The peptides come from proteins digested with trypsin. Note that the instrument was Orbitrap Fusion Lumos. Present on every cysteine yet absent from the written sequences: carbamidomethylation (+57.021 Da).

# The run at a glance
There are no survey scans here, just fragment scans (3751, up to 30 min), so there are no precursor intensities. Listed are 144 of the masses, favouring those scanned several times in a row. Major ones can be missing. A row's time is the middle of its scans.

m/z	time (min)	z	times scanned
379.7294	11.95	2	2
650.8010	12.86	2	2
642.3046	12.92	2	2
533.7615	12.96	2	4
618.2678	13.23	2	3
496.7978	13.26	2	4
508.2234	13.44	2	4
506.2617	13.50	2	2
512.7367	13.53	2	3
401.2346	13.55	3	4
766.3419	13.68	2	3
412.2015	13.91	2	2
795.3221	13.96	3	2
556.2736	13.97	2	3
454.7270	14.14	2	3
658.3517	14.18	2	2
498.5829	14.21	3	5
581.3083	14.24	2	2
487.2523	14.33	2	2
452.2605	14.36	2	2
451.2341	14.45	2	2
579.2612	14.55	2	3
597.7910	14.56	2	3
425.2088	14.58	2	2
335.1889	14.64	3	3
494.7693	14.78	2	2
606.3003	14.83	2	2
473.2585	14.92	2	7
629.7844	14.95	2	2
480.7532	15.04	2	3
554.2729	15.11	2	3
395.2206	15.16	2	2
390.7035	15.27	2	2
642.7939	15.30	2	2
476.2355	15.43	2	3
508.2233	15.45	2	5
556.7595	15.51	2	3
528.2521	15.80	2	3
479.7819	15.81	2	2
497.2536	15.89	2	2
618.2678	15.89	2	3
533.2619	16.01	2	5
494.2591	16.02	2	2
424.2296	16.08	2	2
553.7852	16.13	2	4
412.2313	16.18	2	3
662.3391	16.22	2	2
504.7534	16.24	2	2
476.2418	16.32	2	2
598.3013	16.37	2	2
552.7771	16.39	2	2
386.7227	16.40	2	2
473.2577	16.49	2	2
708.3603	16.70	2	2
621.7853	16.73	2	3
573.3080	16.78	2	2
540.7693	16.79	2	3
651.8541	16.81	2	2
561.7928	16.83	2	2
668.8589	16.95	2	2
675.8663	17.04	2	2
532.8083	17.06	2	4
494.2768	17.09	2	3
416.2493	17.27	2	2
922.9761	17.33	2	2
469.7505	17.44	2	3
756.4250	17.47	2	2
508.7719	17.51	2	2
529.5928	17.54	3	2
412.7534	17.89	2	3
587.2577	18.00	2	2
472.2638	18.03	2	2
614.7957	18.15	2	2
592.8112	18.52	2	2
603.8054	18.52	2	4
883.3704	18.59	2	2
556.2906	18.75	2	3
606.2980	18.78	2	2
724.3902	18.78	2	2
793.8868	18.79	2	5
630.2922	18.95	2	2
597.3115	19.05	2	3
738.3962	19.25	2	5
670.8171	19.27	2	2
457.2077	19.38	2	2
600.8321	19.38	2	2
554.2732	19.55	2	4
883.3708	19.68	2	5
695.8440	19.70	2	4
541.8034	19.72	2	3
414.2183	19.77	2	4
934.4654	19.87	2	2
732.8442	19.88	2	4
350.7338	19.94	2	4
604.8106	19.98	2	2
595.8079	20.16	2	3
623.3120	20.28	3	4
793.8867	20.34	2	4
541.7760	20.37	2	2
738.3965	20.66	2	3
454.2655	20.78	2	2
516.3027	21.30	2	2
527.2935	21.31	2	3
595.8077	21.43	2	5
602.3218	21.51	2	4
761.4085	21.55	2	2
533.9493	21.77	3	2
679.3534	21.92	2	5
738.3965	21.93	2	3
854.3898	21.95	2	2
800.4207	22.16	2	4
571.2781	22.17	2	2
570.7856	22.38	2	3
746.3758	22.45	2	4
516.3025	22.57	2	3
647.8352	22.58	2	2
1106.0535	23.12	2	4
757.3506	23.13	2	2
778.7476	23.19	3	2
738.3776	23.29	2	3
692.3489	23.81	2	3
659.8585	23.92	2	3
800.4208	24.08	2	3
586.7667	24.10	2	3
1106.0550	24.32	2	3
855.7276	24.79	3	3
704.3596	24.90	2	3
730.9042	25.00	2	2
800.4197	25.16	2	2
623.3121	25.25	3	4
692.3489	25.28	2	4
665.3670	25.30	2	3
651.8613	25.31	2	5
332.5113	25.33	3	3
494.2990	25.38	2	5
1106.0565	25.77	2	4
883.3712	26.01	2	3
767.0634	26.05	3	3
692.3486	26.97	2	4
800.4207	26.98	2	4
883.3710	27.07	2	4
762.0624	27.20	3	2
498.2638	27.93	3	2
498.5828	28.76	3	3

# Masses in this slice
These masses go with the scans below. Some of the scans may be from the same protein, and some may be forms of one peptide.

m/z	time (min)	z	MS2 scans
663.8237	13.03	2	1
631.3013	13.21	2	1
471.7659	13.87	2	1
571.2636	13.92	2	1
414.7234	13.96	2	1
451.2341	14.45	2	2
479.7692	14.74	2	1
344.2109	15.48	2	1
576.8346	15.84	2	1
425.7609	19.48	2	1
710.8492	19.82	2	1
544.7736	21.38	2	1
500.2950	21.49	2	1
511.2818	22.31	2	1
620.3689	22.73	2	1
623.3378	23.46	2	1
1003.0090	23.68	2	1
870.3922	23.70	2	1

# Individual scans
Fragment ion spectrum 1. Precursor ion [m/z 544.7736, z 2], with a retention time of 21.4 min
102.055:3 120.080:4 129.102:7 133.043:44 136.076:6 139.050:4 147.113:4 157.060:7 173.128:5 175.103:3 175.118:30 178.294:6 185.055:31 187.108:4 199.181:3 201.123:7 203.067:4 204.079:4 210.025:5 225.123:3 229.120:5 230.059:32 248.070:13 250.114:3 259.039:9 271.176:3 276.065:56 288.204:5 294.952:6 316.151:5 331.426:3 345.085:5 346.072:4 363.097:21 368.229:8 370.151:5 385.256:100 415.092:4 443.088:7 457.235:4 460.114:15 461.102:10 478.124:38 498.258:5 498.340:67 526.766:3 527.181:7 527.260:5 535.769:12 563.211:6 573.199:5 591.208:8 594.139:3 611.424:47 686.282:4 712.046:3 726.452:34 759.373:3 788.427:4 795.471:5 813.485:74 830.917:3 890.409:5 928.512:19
Proposed sequence: CDSDILPLR
Confidence: 99%
Peaks accounted for: 385.256 (y3), 813.485 (y7), 498.340 (y4), 276.065 (b2), 611.424 (y5), 133.043 (a1), 478.124 (b4), 726.452 (y6), 185.055 (DS-H2O internal), 175.118 (y1), 363.097 (b3), 928.512 (y8), 460.114 (b4-H2O), 248.070 (a2), 535.769 (p-H2O^2+), 591.208 (b5), 368.229 (y3-NH3), 201.123 (DI-CO internal), 563.211 (a5), 573.199 (b5-H2O), 316.151 (SDI internal), 288.204 (y2), 229.120 (DI internal), 795.471 (y7-H2O), 345.085 (b3-H2O), 686.282 (b6-H2O), 203.067 (DS internal), 271.176 (y2-NH3)

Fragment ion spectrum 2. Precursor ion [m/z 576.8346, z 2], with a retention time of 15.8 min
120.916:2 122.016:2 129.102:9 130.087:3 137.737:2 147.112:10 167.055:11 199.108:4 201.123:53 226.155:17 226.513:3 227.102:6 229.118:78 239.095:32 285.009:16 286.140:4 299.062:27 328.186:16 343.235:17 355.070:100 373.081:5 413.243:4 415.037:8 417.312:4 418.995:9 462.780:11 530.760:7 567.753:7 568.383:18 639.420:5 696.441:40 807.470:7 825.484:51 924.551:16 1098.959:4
Proposed sequence: DLVEGAPKPVK
Confidence: 99%
Peaks accounted for: 229.118 (b2), 201.123 (a2), 825.484 (y8), 696.441 (y7), 568.383 (y5), 226.155 (PK internal), 343.235 (y3), 924.551 (y9), 328.186 (b3), 462.780 (y9^2+), 147.112 (y1), 129.102 (y1-H2O), 807.470 (y8-H2O), 639.420 (y6), 413.243 (y8^2+), 286.140 (VEG internal), 130.087 (y1-NH3)

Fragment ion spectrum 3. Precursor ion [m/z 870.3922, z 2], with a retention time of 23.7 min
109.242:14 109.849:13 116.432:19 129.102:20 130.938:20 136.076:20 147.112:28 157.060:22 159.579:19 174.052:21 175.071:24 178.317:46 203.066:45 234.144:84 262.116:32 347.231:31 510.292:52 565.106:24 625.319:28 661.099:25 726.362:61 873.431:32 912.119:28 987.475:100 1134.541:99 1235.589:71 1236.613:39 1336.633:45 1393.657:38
Proposed sequence: SDGSGTTFNFTN(deam)YLSK
Confidence: 99%
Peaks accounted for: 987.475 (y8), 1134.541 (y9), 234.144 (y2), 1235.589 (y10), 726.362 (y6), 510.292 (y4), 203.066 (b2), 1336.633 (y11), 1393.657 (y12), 873.431 (y7), 262.116 (FN internal), 347.231 (y3), 625.319 (y5), 147.112 (y1), 175.071 (a2), 129.102 (y1-H2O), 136.076 (Imm-Y)

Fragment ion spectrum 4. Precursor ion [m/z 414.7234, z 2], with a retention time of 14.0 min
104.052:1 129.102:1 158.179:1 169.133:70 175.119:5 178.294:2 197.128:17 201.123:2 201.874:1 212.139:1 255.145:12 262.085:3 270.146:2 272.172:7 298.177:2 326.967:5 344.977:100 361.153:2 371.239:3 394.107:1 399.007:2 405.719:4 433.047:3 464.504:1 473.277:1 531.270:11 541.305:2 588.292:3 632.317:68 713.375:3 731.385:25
Proposed sequence: PVTCVPR
Confidence: 99%
Peaks accounted for: 169.133 (a2), 632.317 (y5), 731.385 (y6), 197.128 (b2), 255.145 (y2-NH3), 531.270 (y4), 272.172 (y2), 175.119 (y1), 405.719 (p-H2O^2+), 371.239 (y3), 713.375 (y6-H2O), 262.085 (TC internal), 298.177 (b3), 361.153 (VTC internal), 201.123 (VT internal)

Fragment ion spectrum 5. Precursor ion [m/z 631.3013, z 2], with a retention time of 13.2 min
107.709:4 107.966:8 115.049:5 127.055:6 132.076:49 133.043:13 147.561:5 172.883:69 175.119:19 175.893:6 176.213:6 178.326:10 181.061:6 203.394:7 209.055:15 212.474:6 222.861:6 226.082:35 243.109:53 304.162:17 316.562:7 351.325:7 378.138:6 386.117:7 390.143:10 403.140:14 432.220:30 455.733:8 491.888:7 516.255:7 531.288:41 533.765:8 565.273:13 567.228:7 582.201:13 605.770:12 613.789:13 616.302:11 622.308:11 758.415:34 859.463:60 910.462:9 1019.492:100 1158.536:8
Proposed sequence: NQCTQVVQER
Confidence: 99%
Peaks accounted for: 1019.492 (y8), 859.463 (y7), 243.109 (b2), 531.288 (y4), 226.082 (b2-NH3), 758.415 (y6), 432.220 (y3), 175.119 (y1), 304.162 (y2), 403.140 (b3), 565.273 (y9-H2O^2+), 133.043 (Imm-C(cam)), 390.143 (QCT internal), 386.117 (b3-NH3)

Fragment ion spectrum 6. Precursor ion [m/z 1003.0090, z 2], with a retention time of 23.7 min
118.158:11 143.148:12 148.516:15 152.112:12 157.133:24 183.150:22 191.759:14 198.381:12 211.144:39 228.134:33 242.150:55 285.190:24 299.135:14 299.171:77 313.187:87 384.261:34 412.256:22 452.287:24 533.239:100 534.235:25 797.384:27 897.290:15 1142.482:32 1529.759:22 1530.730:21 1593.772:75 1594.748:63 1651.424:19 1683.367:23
Proposed sequence: AIGAVPLIQGEYM(ox)IPCEK
Confidence: 90%
Peaks accounted for: 533.239 (y4), 313.187 (b4), 299.171 (IQG internal), 1593.772 (y13), 242.150 (b3), 211.144 (PL internal), 384.261 (a5), 228.134 (GAV internal), 1142.482 (y9), 797.384 (y13^2+), 285.190 (a4), 452.287 (PLIQ internal), 157.133 (a2), 1529.759 (y13-CH4SO), 183.150 (PL-CO internal), 412.256 (b5)

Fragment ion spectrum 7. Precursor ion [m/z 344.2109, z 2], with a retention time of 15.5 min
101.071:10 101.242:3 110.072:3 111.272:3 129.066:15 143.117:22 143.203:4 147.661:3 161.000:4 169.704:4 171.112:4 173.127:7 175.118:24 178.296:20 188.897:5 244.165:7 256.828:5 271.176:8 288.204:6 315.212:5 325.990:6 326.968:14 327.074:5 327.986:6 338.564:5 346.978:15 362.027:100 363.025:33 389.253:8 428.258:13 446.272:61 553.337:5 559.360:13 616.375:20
Proposed sequence: AGLGTLR
Confidence: 95%
Peaks accounted for: 446.272 (y4), 175.118 (y1), 616.375 (y6), 129.066 (b2), 559.360 (y5), 428.258 (y4-H2O), 101.071 (a2), 271.176 (y2-NH3), 389.253 (y3), 288.204 (y2)

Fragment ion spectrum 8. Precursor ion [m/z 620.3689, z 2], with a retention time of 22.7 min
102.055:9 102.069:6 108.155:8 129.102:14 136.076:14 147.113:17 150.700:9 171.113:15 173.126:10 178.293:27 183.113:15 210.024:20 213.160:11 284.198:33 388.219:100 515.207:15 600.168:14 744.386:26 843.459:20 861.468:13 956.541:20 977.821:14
Proposed sequence: GLILVEGAVPGSK
Confidence: 99%
Peaks accounted for: 388.219 (y4), 284.198 (b3), 744.386 (y8), 843.459 (y9), 956.541 (y10), 147.113 (y1), 171.113 (b2), 129.102 (y1-H2O), 213.160 (LV internal), 102.055 (Imm-E)

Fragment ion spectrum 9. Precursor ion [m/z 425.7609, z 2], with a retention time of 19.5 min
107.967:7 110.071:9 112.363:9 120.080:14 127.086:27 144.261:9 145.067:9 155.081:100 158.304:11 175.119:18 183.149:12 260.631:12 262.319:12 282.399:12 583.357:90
Proposed sequence: GPIPLPTR
Confidence: 60%
Peaks accounted for: 155.081 (b2), 583.357 (y5), 127.086 (a2), 175.119 (y1)

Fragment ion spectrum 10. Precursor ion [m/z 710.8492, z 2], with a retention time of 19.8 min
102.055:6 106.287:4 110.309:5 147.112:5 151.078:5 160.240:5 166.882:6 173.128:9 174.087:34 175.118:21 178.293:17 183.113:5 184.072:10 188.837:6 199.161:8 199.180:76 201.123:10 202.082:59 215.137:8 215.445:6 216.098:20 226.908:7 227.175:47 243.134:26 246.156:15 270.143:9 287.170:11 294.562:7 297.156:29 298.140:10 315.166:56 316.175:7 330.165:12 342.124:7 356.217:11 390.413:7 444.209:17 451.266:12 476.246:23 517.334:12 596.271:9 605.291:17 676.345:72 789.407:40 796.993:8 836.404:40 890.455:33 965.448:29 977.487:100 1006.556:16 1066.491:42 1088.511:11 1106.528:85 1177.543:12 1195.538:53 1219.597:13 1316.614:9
Proposed sequence: NSLESTLAETEAR
Confidence: 99%
Peaks accounted for: 977.487 (y9), 1106.528 (y10), 202.082 (b2), 315.166 (b3), 789.407 (y7), 174.087 (a2), 890.455 (y8), 297.156 (b3-H2O), 243.134 (LE internal), 476.246 (y4), 175.118 (y1), 605.291 (y5), 444.209 (b4), 246.156 (y2), 330.165 (SLE internal), 287.170 (a3), 1088.511 (y10-H2O), 184.072 (b2-H2O), 201.123 (SL internal), 298.140 (b3-NH3), 173.128 (SL-CO internal), 215.137 (TL internal), 102.055 (Imm-E), 183.113 (SL-H2O internal)

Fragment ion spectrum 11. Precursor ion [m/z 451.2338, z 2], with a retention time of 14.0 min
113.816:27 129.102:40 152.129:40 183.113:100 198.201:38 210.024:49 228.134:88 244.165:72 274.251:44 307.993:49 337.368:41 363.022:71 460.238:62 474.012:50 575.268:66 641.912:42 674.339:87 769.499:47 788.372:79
Proposed sequence: LNVDESPK
Confidence: 99%
Peaks accounted for: 228.134 (b2), 674.339 (y6), 788.372 (y7), 244.165 (y2), 575.268 (y5), 460.238 (y4), 129.102 (y1-H2O)

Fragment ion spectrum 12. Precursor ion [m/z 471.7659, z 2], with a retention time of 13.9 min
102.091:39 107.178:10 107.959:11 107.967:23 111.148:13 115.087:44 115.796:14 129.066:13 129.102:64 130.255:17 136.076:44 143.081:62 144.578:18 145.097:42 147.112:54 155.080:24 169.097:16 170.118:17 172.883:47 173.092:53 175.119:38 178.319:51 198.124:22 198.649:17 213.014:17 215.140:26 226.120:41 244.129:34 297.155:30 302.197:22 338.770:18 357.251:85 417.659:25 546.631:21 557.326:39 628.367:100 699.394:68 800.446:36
Proposed sequence: AATAAAEPIK
Confidence: 99%
Peaks accounted for: 628.367 (y6), 357.251 (y3), 699.394 (y7), 129.102 (y1-H2O), 143.081 (b2), 147.112 (y1), 173.092 (AT internal), 115.087 (a2), 145.097 (AT-CO internal), 226.120 (b3-H2O), 557.326 (y5), 800.446 (y8), 244.129 (b3), 297.155 (b4-H2O), 155.080 (AT-H2O internal)

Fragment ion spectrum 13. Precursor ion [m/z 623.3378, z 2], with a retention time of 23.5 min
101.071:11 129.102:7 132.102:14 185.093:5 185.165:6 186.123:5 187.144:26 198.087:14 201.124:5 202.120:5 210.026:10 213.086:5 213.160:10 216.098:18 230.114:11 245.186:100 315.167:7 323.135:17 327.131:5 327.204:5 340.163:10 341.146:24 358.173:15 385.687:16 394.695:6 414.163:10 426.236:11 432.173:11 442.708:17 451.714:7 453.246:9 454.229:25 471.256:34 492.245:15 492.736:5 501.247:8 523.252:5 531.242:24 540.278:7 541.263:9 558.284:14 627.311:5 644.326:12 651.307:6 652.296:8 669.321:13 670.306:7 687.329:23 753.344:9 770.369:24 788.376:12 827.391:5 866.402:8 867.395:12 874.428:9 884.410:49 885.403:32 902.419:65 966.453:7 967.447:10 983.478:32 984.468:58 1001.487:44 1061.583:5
Proposed sequence: NETTAQEKVII
Confidence: 65%
Other contenders: NTETAQEKVII 15%; NETTAQKEVII 10%
Fragments explained for the first candidate: 245.186 (y2), 902.419 (b8), 984.468 (b9-NH3), 884.410 (b8-H2O), 1001.487 (b9), 983.478 (b9-H2O), 216.098 (a2), 442.708 (b8-H2O^2+), 492.245 (b9-H2O^2+), 132.102 (y1), 101.071 (Imm-Q), 213.160 (VI internal), 874.428 (a8), 501.247 (b9^2+), 451.714 (b8^2+), 185.165 (VI-CO internal), 492.736 (b9-NH3^2+), 327.131 (b3-H2O)

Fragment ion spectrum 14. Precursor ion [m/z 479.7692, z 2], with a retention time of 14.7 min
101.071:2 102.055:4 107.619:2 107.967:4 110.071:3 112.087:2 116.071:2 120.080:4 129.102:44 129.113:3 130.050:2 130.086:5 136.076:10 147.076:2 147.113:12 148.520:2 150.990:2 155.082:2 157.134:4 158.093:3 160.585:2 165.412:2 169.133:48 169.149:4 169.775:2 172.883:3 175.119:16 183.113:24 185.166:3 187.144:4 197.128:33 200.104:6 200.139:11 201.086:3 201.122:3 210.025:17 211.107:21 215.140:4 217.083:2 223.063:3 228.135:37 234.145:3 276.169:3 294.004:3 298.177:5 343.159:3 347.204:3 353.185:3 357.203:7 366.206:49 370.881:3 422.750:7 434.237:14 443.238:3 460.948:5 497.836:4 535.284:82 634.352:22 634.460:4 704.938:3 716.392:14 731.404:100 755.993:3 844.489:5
Proposed sequence: LNPVTSATR
Confidence: 98%
Peaks accounted for: 731.404 (y7), 535.284 (y5), 366.206 (y7^2+), 169.133 (PV-CO internal), 228.135 (b2), 197.128 (PV internal), 183.113 (VT-H2O internal), 634.352 (y6), 211.107 (b2-NH3), 175.119 (y1), 434.237 (y4), 200.139 (a2), 357.203 (y7-H2O^2+), 298.177 (PVT internal), 158.093 (y1-NH3), 201.122 (VT internal), 347.204 (y3), 276.169 (y2), 129.113 (Imm-R), 112.087 (Imm-R-NH3)

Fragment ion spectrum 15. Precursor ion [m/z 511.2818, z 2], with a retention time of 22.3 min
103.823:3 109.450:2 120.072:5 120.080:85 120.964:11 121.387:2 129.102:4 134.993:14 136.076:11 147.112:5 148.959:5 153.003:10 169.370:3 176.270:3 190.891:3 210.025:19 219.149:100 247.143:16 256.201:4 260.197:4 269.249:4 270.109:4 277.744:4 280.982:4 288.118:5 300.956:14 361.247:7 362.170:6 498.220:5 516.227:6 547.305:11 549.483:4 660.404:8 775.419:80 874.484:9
Proposed sequence: FVDLADTIK
Confidence: 99%
Peaks accounted for: 219.149 (a2), 120.080 (Imm-F), 775.419 (y7), 247.143 (b2), 547.305 (y5), 874.484 (y8), 361.247 (y3), 362.170 (b3), 288.118 (ADT internal), 147.112 (y1), 270.109 (ADT-H2O internal), 260.197 (y2), 129.102 (y1-H2O)

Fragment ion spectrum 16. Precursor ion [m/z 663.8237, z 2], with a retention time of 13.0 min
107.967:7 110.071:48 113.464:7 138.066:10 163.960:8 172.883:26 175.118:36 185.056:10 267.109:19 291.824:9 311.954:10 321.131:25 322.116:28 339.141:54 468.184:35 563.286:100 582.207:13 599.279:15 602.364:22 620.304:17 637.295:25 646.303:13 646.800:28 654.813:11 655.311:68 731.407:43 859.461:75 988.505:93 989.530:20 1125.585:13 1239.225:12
Proposed sequence: SNHEQEVNTLR
Confidence: 99%
Peaks accounted for: 563.286 (y9^2+), 988.505 (y8), 859.461 (y7), 655.311 (p-NH3^2+), 339.141 (b3), 110.071 (Imm-H), 731.407 (y6), 175.118 (y1), 468.184 (b4), 322.116 (b3-NH3), 321.131 (b3-H2O), 602.364 (y5), 267.109 (HE internal), 620.304 (y10^2+), 1125.585 (y9), 654.813 (p-H2O^2+), 185.056 (b2-NH3)

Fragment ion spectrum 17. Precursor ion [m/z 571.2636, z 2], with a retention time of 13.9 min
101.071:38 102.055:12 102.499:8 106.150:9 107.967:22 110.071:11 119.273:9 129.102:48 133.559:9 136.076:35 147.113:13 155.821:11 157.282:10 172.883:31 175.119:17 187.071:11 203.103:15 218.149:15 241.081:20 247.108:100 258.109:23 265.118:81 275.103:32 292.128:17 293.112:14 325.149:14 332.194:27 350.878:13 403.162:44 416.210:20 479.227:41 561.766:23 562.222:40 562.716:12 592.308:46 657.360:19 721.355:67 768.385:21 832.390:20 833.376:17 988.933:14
Proposed sequence: EYQELM(ox)NAK
Confidence: 99%
Peaks accounted for: 265.118 (a2), 721.355 (y6), 129.102 (y1-H2O), 592.308 (y5), 403.162 (b3-H2O), 479.227 (y4), 101.071 (Imm-Q), 136.076 (Imm-Y), 275.103 (b2-H2O), 332.194 (y3), 258.109 (QE internal), 832.390 (y7-NH3), 657.360 (y6-CH4SO), 292.128 (YQ internal), 218.149 (y2), 293.112 (b2), 147.113 (y1), 102.055 (a1)

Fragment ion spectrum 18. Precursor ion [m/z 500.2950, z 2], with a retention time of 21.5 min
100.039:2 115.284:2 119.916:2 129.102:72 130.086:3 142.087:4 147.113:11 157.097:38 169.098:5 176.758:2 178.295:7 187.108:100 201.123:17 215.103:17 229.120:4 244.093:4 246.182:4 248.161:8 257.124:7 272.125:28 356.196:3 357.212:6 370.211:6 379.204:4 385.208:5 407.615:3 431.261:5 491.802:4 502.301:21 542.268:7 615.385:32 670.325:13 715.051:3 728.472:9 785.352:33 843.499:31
Proposed sequence: GVDILANAVK
Confidence: 99%
Peaks accounted for: 187.108 (VD-CO internal), 129.102 (a2), 157.097 (b2), 615.385 (y6), 843.499 (y8), 272.125 (b3), 502.301 (y5), 215.103 (VD internal), 201.123 (DI-CO internal), 147.113 (y1), 728.472 (y7), 257.124 (ANA internal), 357.212 (a4), 370.211 (LANA internal), 431.261 (y4), 385.208 (b4), 246.182 (y2), 229.120 (DI internal), 356.196 (ANAV internal), 130.086 (y1-NH3)

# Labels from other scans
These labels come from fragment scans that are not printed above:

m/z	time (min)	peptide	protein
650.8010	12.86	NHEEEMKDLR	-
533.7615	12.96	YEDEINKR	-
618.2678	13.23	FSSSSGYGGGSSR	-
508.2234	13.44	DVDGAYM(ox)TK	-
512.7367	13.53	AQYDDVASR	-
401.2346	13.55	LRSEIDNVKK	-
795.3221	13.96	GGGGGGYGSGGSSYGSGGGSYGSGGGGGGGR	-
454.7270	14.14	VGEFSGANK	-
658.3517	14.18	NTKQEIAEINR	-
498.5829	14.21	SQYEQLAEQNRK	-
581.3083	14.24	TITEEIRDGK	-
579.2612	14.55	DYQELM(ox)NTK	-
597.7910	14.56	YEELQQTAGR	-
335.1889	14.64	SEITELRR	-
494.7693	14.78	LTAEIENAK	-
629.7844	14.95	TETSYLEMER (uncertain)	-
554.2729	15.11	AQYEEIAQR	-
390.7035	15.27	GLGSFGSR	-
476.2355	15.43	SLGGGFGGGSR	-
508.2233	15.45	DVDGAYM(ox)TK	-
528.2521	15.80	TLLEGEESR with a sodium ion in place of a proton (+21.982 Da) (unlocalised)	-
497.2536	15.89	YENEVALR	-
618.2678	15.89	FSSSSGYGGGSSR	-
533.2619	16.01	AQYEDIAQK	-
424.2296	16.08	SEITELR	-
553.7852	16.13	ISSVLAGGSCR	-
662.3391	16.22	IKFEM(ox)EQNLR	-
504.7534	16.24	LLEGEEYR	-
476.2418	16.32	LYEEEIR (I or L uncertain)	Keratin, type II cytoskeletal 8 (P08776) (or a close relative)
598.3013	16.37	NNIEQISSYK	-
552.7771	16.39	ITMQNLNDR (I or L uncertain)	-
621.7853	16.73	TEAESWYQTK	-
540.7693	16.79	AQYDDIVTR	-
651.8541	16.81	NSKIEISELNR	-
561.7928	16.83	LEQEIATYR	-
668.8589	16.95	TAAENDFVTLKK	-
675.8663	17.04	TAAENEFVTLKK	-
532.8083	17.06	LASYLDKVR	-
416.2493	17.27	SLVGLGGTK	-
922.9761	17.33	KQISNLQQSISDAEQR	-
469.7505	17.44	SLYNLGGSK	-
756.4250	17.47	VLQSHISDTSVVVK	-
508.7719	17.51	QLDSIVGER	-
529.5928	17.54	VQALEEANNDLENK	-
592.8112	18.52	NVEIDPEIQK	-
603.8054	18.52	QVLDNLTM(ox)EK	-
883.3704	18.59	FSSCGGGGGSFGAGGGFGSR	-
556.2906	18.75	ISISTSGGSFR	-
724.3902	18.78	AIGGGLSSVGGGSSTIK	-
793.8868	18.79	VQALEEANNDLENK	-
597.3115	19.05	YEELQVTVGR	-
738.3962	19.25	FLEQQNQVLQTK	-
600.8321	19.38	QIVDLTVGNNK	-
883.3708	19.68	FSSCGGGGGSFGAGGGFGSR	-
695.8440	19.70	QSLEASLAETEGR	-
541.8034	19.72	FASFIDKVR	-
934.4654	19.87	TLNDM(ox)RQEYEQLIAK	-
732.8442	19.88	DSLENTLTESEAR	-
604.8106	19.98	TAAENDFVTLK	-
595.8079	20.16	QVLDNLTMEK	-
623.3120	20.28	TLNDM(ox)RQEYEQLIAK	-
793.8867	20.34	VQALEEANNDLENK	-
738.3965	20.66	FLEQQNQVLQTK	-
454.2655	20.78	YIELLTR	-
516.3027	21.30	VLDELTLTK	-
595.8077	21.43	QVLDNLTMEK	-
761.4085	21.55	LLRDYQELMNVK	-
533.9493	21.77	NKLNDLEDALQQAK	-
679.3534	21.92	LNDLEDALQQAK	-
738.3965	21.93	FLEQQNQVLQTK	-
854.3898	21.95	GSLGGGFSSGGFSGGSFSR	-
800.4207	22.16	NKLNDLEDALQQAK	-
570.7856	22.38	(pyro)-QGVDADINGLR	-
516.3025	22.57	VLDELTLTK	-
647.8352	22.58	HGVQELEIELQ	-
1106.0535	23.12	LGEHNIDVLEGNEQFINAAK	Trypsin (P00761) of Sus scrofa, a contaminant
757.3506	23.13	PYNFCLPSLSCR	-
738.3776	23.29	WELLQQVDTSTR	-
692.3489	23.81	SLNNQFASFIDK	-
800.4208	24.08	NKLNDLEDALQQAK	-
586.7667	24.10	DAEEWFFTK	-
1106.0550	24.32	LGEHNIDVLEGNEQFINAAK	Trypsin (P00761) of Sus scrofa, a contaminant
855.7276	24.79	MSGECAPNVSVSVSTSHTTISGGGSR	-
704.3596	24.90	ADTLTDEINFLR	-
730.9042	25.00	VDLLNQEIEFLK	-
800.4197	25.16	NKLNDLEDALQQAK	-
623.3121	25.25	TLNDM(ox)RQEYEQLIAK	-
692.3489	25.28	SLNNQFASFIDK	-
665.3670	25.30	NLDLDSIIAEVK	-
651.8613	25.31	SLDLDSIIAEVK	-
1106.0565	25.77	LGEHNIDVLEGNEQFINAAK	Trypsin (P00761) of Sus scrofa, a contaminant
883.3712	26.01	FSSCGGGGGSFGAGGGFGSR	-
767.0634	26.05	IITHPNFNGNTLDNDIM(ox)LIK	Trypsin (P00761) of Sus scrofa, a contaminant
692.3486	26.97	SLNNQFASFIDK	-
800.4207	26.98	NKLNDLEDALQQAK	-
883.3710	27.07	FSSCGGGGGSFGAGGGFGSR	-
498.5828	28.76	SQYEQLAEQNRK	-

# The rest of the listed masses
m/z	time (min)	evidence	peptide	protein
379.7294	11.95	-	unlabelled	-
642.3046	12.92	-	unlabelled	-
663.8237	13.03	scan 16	SNHEQEVNTLR	-
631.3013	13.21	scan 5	NQCTQVVQER	-
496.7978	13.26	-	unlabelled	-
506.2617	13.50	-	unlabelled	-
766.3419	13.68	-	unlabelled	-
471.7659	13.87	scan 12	AATAAAEPIK	-
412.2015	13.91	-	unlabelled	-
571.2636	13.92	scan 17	EYQELM(ox)NAK	-
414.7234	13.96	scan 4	PVTCVPR	-
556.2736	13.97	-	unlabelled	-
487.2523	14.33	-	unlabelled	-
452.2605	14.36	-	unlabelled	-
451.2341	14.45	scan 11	LNVDESPK	-
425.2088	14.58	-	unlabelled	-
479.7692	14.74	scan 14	LNPVTSATR	-
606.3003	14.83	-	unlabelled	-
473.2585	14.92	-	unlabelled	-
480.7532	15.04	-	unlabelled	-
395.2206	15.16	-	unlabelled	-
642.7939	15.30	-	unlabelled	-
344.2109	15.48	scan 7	AGLGTLR	-
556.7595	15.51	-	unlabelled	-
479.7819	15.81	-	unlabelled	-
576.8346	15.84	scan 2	DLVEGAPKPVK	-
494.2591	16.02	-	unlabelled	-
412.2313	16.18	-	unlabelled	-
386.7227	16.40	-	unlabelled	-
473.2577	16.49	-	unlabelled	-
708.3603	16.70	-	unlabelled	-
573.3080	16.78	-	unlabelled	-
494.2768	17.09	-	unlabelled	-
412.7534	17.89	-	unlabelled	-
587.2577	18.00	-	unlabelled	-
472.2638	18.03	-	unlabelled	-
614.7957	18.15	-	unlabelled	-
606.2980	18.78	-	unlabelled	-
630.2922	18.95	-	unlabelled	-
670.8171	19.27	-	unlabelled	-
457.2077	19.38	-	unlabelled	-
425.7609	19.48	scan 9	GPIPLPTR (uncertain)	-
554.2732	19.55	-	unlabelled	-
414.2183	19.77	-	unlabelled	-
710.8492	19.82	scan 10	NSLESTLAETEAR	-
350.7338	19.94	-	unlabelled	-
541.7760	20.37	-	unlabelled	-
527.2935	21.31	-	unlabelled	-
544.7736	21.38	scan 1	CDSDILPLR	-
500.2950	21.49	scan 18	GVDILANAVK	-
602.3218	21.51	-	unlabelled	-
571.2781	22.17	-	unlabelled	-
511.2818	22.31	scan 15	FVDLADTIK	-
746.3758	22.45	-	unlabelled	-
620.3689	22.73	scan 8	GLILVEGAVPGSK	-
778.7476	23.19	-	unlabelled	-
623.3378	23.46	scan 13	NETTAQEKVII (uncertain)	-
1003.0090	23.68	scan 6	AIGAVPLIQGEYM(ox)IPCEK	-
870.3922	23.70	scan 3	SDGSGTTFNFTN(deam)YLSK	-
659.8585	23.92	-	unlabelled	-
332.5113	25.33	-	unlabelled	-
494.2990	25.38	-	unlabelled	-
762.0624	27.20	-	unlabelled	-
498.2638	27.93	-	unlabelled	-